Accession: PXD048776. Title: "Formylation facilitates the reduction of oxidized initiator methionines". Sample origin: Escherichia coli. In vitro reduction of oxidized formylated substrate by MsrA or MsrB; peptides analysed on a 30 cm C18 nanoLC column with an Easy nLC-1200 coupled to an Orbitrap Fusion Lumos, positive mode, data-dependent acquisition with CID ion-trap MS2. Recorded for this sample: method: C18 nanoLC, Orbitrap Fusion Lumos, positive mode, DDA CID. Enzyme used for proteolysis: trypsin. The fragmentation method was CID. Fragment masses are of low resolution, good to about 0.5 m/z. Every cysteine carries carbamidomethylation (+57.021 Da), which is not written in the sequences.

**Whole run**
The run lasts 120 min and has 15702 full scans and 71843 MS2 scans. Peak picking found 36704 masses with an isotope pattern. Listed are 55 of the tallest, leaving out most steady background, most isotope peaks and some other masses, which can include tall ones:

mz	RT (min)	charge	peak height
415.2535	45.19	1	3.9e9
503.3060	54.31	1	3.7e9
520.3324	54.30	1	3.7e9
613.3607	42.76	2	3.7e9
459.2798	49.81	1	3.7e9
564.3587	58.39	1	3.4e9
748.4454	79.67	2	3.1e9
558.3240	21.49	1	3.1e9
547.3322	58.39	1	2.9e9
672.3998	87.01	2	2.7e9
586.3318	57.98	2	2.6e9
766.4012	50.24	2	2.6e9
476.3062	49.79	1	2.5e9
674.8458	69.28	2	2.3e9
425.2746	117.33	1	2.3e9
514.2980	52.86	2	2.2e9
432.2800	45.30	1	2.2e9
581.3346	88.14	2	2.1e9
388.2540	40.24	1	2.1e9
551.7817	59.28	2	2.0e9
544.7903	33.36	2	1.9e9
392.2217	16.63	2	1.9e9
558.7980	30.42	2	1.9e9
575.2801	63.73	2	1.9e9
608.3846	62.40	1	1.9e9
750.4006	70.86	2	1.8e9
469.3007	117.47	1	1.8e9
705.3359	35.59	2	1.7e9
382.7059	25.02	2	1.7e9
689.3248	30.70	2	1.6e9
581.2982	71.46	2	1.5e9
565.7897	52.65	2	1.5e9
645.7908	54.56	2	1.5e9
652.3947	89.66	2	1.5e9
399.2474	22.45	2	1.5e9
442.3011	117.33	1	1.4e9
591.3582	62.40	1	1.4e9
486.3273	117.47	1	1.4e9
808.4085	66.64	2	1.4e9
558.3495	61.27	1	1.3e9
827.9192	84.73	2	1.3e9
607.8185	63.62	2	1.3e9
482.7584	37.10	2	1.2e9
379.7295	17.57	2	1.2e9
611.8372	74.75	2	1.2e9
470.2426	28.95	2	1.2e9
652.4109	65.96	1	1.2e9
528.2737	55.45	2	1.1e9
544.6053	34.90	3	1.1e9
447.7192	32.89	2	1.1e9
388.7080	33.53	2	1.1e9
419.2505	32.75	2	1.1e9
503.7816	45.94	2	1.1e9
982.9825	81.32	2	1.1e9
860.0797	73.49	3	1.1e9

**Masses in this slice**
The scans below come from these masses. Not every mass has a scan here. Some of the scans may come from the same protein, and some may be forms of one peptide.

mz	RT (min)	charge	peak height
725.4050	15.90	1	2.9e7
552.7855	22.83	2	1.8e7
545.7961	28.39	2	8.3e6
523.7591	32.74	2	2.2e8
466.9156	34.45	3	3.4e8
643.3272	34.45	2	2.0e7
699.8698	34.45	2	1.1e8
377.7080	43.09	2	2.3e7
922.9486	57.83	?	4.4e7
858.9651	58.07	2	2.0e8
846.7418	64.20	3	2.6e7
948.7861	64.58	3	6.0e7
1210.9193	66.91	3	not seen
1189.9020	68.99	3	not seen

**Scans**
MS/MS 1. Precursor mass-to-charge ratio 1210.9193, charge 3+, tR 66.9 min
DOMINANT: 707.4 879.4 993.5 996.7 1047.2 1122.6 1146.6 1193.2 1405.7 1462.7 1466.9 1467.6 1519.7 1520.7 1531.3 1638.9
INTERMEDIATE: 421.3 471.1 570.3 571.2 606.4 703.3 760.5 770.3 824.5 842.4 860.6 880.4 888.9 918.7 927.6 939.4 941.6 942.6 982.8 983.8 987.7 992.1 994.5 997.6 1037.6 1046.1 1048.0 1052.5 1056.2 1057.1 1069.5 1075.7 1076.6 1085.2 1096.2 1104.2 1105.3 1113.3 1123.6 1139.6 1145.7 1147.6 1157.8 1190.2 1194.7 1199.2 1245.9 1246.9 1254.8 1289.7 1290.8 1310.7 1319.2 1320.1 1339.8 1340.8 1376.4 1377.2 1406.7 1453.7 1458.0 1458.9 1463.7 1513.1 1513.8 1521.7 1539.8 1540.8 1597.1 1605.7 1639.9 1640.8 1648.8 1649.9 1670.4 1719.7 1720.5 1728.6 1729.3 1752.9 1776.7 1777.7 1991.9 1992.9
Possible sequences:
1. GWQVVKPGTVATDTVVNTGAEGGPDAENGDTGQFVR at M+1 [fairly high]
2. GWQVVKPGTVATDTVVN(deam)TGAEGGPDAENGDTGQFVR [very low]
Identified fragments (first sequence): y3 +FVR at 421.3, y5 +GQ at 606.4, y6 +T at 707.4, y8 +GD at 879.4, y9 +N at 993.5, y10 +E at 1122.6, y13 +PDA at 1405.7, y13++ at 703.3, y14 +G at 1462.7, y15 +G at 1519.7, y15++ at 760.5, y16 +E at 1648.8, y17 +A at 1719.7, y17++ at 860.6, y18 +G at 1776.7, y18++ at 888.9, y19++ +T at 939.4, y20 +N at 1991.9, y20++ at 996.7, y21++ +V at 1046.1, y26++ at 1289.7, y30++ at 1466.9, b5 at 570.3, b10 at 1052.5, b13 +ATD at 1339.8, b15 +TV at 1539.8, b15++ at 770.3, b16 +V at 1638.9, b17 +N at 1752.9, b18++ +T at 927.6, b21++ +GAE at 1056.2, b23++ +GG at 1113.3, b26++ +PDA at 1254.8, b27++ +E at 1319.2, b28++ +N at 1376.4, b33++ at 1605.7, b35++ +FV at 1728.6, y24-H2O++ at 1194.7, b18-H2O++ at 918.7, b21-H2O++ at 1047.2, b22-H2O++ at 1075.7, b23-H2O++ at 1104.2, a8 at 824.5, b5 iso1 at 571.2, y8 iso1 at 880.4, y9 iso1 at 994.5, b13 iso1 at 1340.8, y13 iso1 at 1406.7, y14 iso1 at 1463.7, y15 iso1 at 1520.7, b15 iso1 at 1540.8, b16 iso1 at 1639.9, y16 iso1 at 1649.9, y18 iso1 at 1777.7, y20 iso1 at 1992.9

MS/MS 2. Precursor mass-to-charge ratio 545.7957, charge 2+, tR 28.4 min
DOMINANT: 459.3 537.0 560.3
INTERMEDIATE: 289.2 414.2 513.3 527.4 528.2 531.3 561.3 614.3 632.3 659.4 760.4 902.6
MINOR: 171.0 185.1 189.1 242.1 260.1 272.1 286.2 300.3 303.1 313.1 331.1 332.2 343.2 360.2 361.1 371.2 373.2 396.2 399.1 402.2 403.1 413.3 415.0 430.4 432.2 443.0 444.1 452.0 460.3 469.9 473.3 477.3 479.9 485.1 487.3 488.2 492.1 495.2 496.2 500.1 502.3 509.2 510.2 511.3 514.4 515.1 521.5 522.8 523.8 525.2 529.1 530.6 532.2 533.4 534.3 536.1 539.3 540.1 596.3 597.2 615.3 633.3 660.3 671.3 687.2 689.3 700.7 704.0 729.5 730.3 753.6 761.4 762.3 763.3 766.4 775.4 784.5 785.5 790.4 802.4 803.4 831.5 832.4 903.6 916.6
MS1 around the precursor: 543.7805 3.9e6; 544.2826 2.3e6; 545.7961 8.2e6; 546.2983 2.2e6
Possible sequences:
1. STAATVTGINR [high]
Identified fragments: y2 +NR at 289.2, y3 +I at 402.2, y4 +G at 459.3, y5 +T at 560.3, y6 +V at 659.4, y7 +T at 760.4, y8 +A at 831.5, y9 +A at 902.6, b2 +ST at 189.1, b3 +A at 260.1, b4 +A at 331.1, b5 +T at 432.2, b6 +V at 531.3, b7 +T at 632.3, b8 +G at 689.3, b9 +I at 802.4, b10 +N at 916.6, b3-H2O at 242.1, b4-H2O at 313.1, b5-H2O at 414.2, b6-H2O at 513.3, b7-H2O at 614.3, b8-H2O at 671.3, b9-H2O at 784.5, parent-H2O++ at 537.0, y3 iso1 at 403.1, b5-H2O iso1 at 415.0, y4 iso1 at 460.3, b6-H2O iso1 at 514.4, b6 iso1 at 532.2, y5 iso1 at 561.3, b7-H2O iso1 at 615.3, b7 iso1 at 633.3, y6 iso1 at 660.3, y7 iso1 at 761.4, b9-H2O iso1 at 785.5, b9 iso1 at 803.4, y8 iso1 at 832.4, y9 iso1 at 903.6

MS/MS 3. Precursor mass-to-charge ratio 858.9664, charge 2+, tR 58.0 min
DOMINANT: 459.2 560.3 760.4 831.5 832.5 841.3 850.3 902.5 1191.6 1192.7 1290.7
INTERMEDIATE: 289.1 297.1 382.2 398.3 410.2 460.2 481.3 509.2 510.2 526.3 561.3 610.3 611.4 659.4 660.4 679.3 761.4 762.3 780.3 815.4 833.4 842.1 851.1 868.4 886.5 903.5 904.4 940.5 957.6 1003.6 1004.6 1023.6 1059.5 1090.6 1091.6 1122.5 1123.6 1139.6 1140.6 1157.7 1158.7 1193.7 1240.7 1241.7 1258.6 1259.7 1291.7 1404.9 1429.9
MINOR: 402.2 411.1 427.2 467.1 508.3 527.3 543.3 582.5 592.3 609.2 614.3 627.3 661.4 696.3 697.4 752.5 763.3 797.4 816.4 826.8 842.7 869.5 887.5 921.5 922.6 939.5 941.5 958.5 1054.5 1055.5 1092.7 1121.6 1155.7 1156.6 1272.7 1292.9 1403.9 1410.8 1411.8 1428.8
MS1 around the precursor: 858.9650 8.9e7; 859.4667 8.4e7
Compared with scan 2, this peptide measures about 626.34 Da heavier. The peaks in common include scan 2's y2, y3, y4, y5, y6, y7, y8 and y9. Shifted by that mass: scan 2's b2 to 815.4 (b9 here), b3 to 886.5 (b10 here), b4 to 957.6 (b11 here), b6 to 1157.7 (b13 here), b7 to 1258.6 (b14 here).
Possible sequences:
1. QGGALVTSTAATVTGINR [high]
Identified fragments: y2 +NR at 289.1, y3 +I at 402.2, y4 +G at 459.2, y5 +T at 560.3, y6 +V at 659.4, y7 +T at 760.4, y8 +A at 831.5, y9 +A at 902.5, y10 +T at 1003.6, y11 +S at 1090.6, y12 +T at 1191.6, y13 +V at 1290.7, y14 +L at 1403.9, b5 at 427.2, b6 +V at 526.3, b7 +T at 627.3, b9 +ST at 815.4, b10 +A at 886.5, b11 +A at 957.6, b13 +TV at 1157.7, b14 +T at 1258.6, b16 +GI at 1428.8, y5-NH3 at 543.3, y13-H2O at 1272.7, b4-NH3 at 297.1, b5-NH3 at 410.2, b6-H2O at 508.3, b6-NH3 at 509.2, b7-NH3 at 610.3, b8-H2O at 696.3, b9-H2O at 797.4, b10-H2O at 868.4, b11-H2O at 939.5, b11-NH3 at 940.5, b13-H2O at 1139.6, b14-H2O at 1240.7, b14-NH3 at 1241.7, b16-H2O at 1410.8, b16-NH3 at 1411.8, parent-H2O++ at 850.3, b5-NH3 iso1 at 411.1, y4 iso1 at 460.2, b6-NH3 iso1 at 510.2, b6 iso1 at 527.3, y5 iso1 at 561.3, b7-NH3 iso1 at 611.4, y6 iso1 at 660.4, y7 iso1 at 761.4, b9 iso1 at 816.4, b10 iso1 at 887.5, y9 iso1 at 903.5, b11-NH3 iso1 at 941.5, b11 iso1 at 958.5, y11 iso1 at 1091.6, b13 iso1 at 1158.7, y13 iso1 at 1291.7

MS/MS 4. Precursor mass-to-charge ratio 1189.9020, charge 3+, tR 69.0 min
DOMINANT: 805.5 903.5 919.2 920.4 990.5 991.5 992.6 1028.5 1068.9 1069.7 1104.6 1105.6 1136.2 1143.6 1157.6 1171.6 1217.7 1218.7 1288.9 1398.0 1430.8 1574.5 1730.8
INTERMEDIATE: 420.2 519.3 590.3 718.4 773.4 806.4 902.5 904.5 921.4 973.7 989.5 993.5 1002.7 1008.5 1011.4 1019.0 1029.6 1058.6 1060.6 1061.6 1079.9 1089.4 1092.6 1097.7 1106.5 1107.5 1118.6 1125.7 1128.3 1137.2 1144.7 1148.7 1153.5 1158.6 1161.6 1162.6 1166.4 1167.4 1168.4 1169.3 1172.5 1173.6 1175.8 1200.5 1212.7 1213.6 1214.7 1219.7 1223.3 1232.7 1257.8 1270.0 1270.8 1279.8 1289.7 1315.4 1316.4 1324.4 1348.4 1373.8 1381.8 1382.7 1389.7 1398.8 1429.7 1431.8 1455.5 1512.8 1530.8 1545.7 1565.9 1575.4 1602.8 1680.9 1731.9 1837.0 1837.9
Possible sequences:
1. VDDGGTLDVRNGGTATTVSM(ox)GN(deam)GGVLLADSGAAVSGTR at M+2 [medium]
2. VDDGGTLDVRN(deam)GGTATTVSM(ox)GNGGVLLADSGAAVSGTR at M+2 [very low]
Identified fragments (first sequence): y4 at 420.2, y5 +V at 519.3, y6 +A at 590.3, y8 +GA at 718.4, y9 +S at 805.5, y10 +D at 920.4, y11 +A at 991.5, y12 +L at 1104.6, y13 +L at 1217.7, y15 +GV at 1373.8, y16 +G at 1430.8, y17 +N(deam) at 1545.7, y18 +G at 1602.8, y20 +SM(ox) at 1837.0, y20++ at 919.2, y22++ +TV at 1019.0, y27++ at 1212.7, y35+++ at 1079.9, b8 at 773.4, b10 +VR at 1028.5, b22++ at 1068.9, b24++ +GG at 1125.7, y10-H2O at 902.5, b16-NH3 at 1512.8, b20-H2O++ at 973.7, a12 at 1171.6, y34+++ or y23-H2O++ at 1060.6, y9 iso1 at 806.4, y10 iso1 at 921.4, y11 iso1 at 992.6, b10 iso1 at 1029.6, y12 iso1 at 1105.6, y13 iso1 at 1218.7, y16 iso1 at 1431.8, y20 iso1 at 1837.9

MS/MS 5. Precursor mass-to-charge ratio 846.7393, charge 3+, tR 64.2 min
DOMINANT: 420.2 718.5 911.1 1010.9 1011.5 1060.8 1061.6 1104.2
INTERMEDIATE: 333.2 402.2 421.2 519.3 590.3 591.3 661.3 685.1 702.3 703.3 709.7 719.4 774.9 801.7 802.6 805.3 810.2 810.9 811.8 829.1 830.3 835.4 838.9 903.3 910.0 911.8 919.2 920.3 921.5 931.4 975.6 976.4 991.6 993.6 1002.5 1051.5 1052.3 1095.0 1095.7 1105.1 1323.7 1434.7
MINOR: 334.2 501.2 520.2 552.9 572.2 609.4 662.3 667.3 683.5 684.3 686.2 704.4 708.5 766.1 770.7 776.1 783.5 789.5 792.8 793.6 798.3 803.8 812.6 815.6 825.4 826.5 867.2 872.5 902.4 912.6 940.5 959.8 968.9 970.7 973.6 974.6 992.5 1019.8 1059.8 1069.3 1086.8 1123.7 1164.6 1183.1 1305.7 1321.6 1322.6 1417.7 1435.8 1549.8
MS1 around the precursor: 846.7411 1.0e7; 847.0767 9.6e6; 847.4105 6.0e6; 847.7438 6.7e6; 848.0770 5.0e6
Possible sequences:
1. NGGTATTVSM(ox)GN(deam)GGVLLADSGAAVSGTR [fairly high]
Identified fragments: y3 +GTR at 333.2, y4 +S at 420.2, y5 +V at 519.3, y6 +A at 590.3, y7 +A at 661.3, y8 +G at 718.5, y9 +S at 805.3, y10 +D at 920.3, y11 +A at 991.6, y13++ +LL at 609.4, y20++ at 919.2, b8 at 702.3, b9 +S at 789.5, b11 +M(ox)G at 993.6, b15 at 1321.6, b16 +L at 1434.7, b18++ +LA at 810.2, b20++ +DS at 911.1, b23++ +GAA at 1010.9, y4-H2O at 402.2, y5-H2O at 501.2, y20-H2O++ at 910.0, b8-H2O at 684.3, y4 iso1 at 421.2, y5 iso1 at 520.2, y7 iso1 at 662.3, y8 iso1 at 719.4, y10 iso1 at 921.5, y11 iso1 at 992.5, b15 iso1 at 1322.6, b16 iso1 at 1435.8

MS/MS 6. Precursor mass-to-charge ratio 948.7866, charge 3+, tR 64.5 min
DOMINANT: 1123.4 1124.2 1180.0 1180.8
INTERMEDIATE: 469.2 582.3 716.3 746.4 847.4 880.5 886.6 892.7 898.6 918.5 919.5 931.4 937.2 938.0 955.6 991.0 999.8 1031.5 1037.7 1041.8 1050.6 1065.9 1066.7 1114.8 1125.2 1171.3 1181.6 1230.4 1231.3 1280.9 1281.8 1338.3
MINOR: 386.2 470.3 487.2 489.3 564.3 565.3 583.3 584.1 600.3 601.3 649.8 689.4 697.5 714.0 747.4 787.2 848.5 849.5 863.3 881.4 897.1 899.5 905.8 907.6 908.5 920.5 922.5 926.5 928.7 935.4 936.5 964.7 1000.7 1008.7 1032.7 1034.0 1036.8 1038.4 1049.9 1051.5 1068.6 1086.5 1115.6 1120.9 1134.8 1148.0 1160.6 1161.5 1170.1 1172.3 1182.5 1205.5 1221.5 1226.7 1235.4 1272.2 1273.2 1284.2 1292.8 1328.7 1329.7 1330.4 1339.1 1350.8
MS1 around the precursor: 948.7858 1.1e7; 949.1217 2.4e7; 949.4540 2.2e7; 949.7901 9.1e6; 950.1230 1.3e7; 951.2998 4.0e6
Possible sequences:
1. AVNTTLN(deam)GGEQWM(ox)HEGAIATGTVINDK [medium]
2. AVNTTLNGGEQ(deam)WM(ox)HEGAIATGTVINDK [very low]
Identified fragments (first sequence): y4 at 489.3, y6 +TV at 689.4, y7 +G at 746.4, y8 +T at 847.4, y9 +A at 918.5, y10 +I at 1031.5, y18++ at 1008.7, y20++ +GG at 1065.9, y21++ +N(deam) at 1123.4, y22++ +L at 1180.0, y23++ +T at 1230.4, y24++ +T at 1280.9, b4 at 386.2, b5 +T at 487.2, b6 +L at 600.3, b11 at 1086.5, b5-H2O at 469.2, b6-H2O at 582.3, b17-H2O++ at 898.6, b19++ or y18-H2O++ at 999.8, y7 iso1 at 747.4, y8 iso1 at 848.5, y10 iso1 at 1032.7

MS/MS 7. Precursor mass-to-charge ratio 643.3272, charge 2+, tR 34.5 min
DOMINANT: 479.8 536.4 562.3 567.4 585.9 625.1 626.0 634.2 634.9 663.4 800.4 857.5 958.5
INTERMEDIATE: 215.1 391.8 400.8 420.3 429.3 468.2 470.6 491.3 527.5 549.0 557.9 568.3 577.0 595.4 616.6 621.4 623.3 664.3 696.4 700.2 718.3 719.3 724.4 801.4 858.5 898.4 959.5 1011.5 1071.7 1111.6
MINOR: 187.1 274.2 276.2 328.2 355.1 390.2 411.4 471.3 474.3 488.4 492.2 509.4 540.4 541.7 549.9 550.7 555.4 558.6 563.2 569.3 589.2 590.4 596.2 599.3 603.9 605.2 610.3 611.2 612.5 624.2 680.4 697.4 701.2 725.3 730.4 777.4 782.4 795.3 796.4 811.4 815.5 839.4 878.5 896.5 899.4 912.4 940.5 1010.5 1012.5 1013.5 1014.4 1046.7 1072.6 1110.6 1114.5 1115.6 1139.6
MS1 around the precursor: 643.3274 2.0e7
Possible sequences:
1. DVLTGHTATNTR [high]
Identified fragments: y2 +TR at 276.2, y3 +N at 390.2, y4 +T at 491.3, y5 +A at 562.3, y6 +T at 663.4, y7 +H at 800.4, y7++ at 400.8, y8 +G at 857.5, y9 +T at 958.5, y9++ at 479.8, y10 +L at 1071.7, y10++ at 536.4, y11++ +V at 585.9, b2 +DV at 215.1, b3 +L at 328.2, b4 +T at 429.3, b6 +GH at 623.3, b7 +T at 724.4, b8 +A at 795.3, b9 +T at 896.5, b10 +N at 1010.5, b11 +T at 1111.6, y4-NH3 at 474.3, y7-H2O at 782.4, y7-H2O++ at 391.8, y8-H2O at 839.4, y8-H2O++ at 420.3, y9-H2O at 940.5, y10-H2O++ at 527.5, b5-H2O at 468.2, b8-H2O at 777.4, b9-H2O at 878.5, a2 at 187.1, a7 at 696.4, parent-H2O++ at 634.2, y4 iso1 at 492.2, y5 iso1 at 563.2, b6 iso1 at 624.2, y6 iso1 at 664.3, b7 iso1 at 725.3, b8 iso1 at 796.4, y7 iso1 at 801.4, y8 iso1 at 858.5, y9 iso1 at 959.5, y10 iso1 at 1072.6

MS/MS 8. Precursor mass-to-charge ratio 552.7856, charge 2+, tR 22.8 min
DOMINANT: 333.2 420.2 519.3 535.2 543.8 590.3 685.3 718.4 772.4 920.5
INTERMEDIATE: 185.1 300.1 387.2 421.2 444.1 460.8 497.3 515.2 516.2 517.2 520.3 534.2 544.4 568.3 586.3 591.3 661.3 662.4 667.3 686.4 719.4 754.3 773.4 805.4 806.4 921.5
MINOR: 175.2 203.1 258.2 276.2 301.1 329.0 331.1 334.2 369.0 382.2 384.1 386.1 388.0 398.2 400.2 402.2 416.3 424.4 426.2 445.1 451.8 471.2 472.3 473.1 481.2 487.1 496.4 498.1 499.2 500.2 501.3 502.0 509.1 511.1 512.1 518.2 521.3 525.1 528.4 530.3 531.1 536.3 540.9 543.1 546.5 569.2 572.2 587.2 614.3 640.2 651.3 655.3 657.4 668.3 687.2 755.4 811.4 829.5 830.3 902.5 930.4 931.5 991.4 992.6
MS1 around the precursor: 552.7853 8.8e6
Compared with scan 5, this peptide measures about 1433.64 Da lighter. Recurring here: scan 5's y4, y5, y6, y7, y8, y9, y10 and y11.
Possible sequences:
1. LADSGAAVSGTR [high]
Identified fragments: y1 +R at 175.2, y2 +T at 276.2, y3 +G at 333.2, y4 +S at 420.2, y5 +V at 519.3, y6 +A at 590.3, y7 +A at 661.3, y8 +G at 718.4, y9 +S at 805.4, y10 +D at 920.5, y10++ at 460.8, y11 +A at 991.4, b2 +LA at 185.1, b3 +D at 300.1, b4 +S at 387.2, b5 +G at 444.1, b6 +A at 515.2, b7 +A at 586.3, b8 +V at 685.3, b9 +S at 772.4, b10 +G at 829.5, b11 +T at 930.4, y2-H2O at 258.2, y4-H2O at 402.2, y5-H2O at 501.3, b5-H2O at 426.2, b6-H2O at 497.3, b7-H2O at 568.3, b8-H2O at 667.3, b9-H2O at 754.3, b10-H2O at 811.4, a5 at 416.3, a8 at 657.4, parent-H2O++ at 543.8, b4 iso1 at 388.0, y4 iso1 at 421.2, b5 iso1 at 445.1, b6-H2O iso1 at 498.1, b6 iso1 at 516.2, y5 iso1 at 520.3, b7-H2O iso1 at 569.2, b7 iso1 at 587.2, y6 iso1 at 591.3, y7 iso1 at 662.4, b8-H2O iso1 at 668.3, b8 iso1 at 686.4, y8 iso1 at 719.4, b9-H2O iso1 at 755.4, b9 iso1 at 773.4, y9 iso1 at 806.4, y10 iso1 at 921.5, b11 iso1 at 931.5, y11 iso1 at 992.6

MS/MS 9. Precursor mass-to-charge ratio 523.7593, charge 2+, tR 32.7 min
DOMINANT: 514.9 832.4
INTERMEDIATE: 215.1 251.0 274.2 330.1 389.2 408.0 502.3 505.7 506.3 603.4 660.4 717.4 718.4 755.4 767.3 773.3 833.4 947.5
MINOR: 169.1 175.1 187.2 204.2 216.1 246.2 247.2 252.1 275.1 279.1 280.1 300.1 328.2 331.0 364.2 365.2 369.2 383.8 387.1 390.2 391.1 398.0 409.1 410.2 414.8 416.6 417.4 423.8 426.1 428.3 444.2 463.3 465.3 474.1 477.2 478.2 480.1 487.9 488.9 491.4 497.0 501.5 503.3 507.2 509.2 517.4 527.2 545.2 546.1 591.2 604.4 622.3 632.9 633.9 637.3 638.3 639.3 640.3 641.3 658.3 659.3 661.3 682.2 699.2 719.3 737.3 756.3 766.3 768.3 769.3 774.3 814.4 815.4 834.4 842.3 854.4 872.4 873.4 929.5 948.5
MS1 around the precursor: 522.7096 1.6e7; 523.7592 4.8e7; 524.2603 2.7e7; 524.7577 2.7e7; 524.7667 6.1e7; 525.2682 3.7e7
Possible sequences:
1. VDDGGTLDVR [high]
Identified fragments: y1 +R at 175.1, y2 +V at 274.2, y3 +D at 389.2, y4 +L at 502.3, y5 +T at 603.4, y6 +G at 660.4, y7 +G at 717.4, y8 +D at 832.4, y9 +D at 947.5, b2 +VD at 215.1, b3 +D at 330.1, b4 +G at 387.1, b5 +G at 444.2, b6 +T at 545.2, b7 +L at 658.3, b8 +D at 773.3, b9 +V at 872.4, y8-H2O at 814.4, b4-H2O at 369.2, b6-H2O at 527.2, b7-H2O at 640.3, b8-H2O at 755.4, b9-H2O at 854.4, a2 at 187.2, parent-H2O++ at 514.9, y3 iso1 at 390.2, y4 iso1 at 503.3, b6 iso1 at 546.1, y5 iso1 at 604.4, b7-H2O iso1 at 641.3, b7 iso1 at 659.3, y6 iso1 at 661.3, b8-H2O iso1 at 756.3, b8 iso1 at 774.3, y8 iso1 at 833.4, b9 iso1 at 873.4, y9 iso1 at 948.5

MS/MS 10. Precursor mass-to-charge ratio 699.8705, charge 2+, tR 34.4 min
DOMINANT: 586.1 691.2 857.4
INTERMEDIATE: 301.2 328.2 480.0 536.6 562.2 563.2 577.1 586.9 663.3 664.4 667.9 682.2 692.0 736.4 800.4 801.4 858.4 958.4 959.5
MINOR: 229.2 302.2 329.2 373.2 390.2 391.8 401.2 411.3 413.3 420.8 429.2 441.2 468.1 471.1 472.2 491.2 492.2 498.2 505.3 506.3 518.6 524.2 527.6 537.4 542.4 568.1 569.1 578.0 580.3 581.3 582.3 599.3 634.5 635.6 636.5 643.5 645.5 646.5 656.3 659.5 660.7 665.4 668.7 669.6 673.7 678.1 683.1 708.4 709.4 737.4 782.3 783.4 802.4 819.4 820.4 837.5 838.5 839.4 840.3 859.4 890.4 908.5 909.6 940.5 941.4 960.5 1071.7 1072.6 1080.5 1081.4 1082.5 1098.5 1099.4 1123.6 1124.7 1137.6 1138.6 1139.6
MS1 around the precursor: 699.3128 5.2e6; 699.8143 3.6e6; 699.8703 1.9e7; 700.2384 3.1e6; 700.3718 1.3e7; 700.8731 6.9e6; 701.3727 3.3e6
Compared with scan 7, the neutral mass is about 113.09 Da heavier. The two peak together, so the shorter may have broken off the longer in the ion source. Recurring here: scan 7's y5, y6, y7, y8, y9, y9++, y10++ and y11++. Moved by the same mass: that scan's b2 to 328.2 (b3 here), b3 to 441.2 (b4 here), b4 to 542.4 (b5 here), b6 to 736.4 (b7 here), b7 to 837.5 (b8 here).
Possible sequences:
1. LDVLTGHTATNTR [high]
Identified fragments: y3 +NTR at 390.2, y4 +T at 491.2, y5 +A at 562.2, y6 +T at 663.3, y7 +H at 800.4, y8 +G at 857.4, y8++ at 429.2, y9 +T at 958.4, y9++ at 480.0, y10++ +L at 536.6, y11++ +V at 586.1, b3 +LDV at 328.2, b4 +L at 441.2, b5 +T at 542.4, b6 +G at 599.3, b7 +H at 736.4, b8 +T at 837.5, b9 +A at 908.5, b11 +TN at 1123.6, y3-NH3 at 373.2, y7-H2O at 782.3, y9-H2O at 940.5, y9-NH3 at 941.4, b6-H2O at 581.3, b8-H2O at 819.4, b9-H2O at 890.4, a4 at 413.3, a7 at 708.4, parent-H2O++ at 691.2, y4 iso1 at 492.2, y6 iso1 at 664.4, b7 iso1 at 737.4, b9 iso1 at 909.6

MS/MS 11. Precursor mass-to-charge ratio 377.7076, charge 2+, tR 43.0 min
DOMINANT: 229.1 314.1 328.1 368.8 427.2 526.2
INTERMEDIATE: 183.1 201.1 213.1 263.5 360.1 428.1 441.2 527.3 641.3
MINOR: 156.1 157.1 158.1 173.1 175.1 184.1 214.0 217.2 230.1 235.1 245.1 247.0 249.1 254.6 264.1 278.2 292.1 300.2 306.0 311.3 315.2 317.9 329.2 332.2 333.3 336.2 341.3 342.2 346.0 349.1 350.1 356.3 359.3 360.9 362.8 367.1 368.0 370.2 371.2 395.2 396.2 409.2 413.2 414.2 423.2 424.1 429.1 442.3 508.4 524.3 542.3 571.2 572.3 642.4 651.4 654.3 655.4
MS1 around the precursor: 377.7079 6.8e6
Relative to scan 10, this peptide measures about 644.33 Da lighter. Shared peaks include that scan's b3, b4 and b5. Shifted by that mass, divided by the ion's charge: scan 10's y7 to 156.1 (y1 here), y8 to 213.1 (y2 here), y9 to 314.1 (y3 here), y11++ to 263.5 (y5++ here).
Possible sequences:
1. LDVLTGH [high]
Identified fragments: y1 +H at 156.1, y2 +G at 213.1, y3 +T at 314.1, y4 +L at 427.2, y5 +V at 526.2, y5++ at 263.5, y6 +D at 641.3, b2 +LD at 229.1, b3 +V at 328.1, b4 +L at 441.2, b5 +T at 542.3, b4-H2O at 423.2, b5-H2O at 524.3, a2 at 201.1, a3 at 300.2, a4 at 413.2, parent-H2O++ at 368.8, b4-H2O iso1 at 424.1, y4 iso1 at 428.1, b4 iso1 at 442.3, y5 iso1 at 527.3, y6 iso1 at 642.4

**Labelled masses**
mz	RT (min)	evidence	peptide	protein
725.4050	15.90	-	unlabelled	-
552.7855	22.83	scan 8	LADSGAAVSGTR	flu
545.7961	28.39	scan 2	STAATVTGINR	flu
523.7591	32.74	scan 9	VDDGGTLDVR	flu
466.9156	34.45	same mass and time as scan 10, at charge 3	LDVLTGHTATNTR	flu
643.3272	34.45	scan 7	DVLTGHTATNTR	flu
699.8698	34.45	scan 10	LDVLTGHTATNTR	flu
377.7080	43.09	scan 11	LDVLTGH	flu
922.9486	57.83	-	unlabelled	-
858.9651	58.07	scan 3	QGGALVTSTAATVTGINR	flu
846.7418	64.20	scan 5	NGGTATTVSM(ox)GN(deam)GGVLLADSGAAVSGTR	flu
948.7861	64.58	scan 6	AVNTTLN(deam)GGEQWM(ox)HEGAIATGTVINDK (site uncertain)	flu
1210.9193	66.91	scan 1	GWQVVKPGTVATDTVVNTGAEGGPDAENGDTGQFVR at M+1	flu
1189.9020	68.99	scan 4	VDDGGTLDVRNGGTATTVSM(ox)GN(deam)GGVLLADSGAAVSGTR at M+2 (uncertain)	flu

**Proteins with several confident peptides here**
- Scans 1, 2, 3, 4, 5, 6, 7, 8, 9, 10 and 11: 11 peptides of Antigen 43 (flu, P39180). These scans cover residues 146-208, 310-327 and 349-399 of its 1039 residues.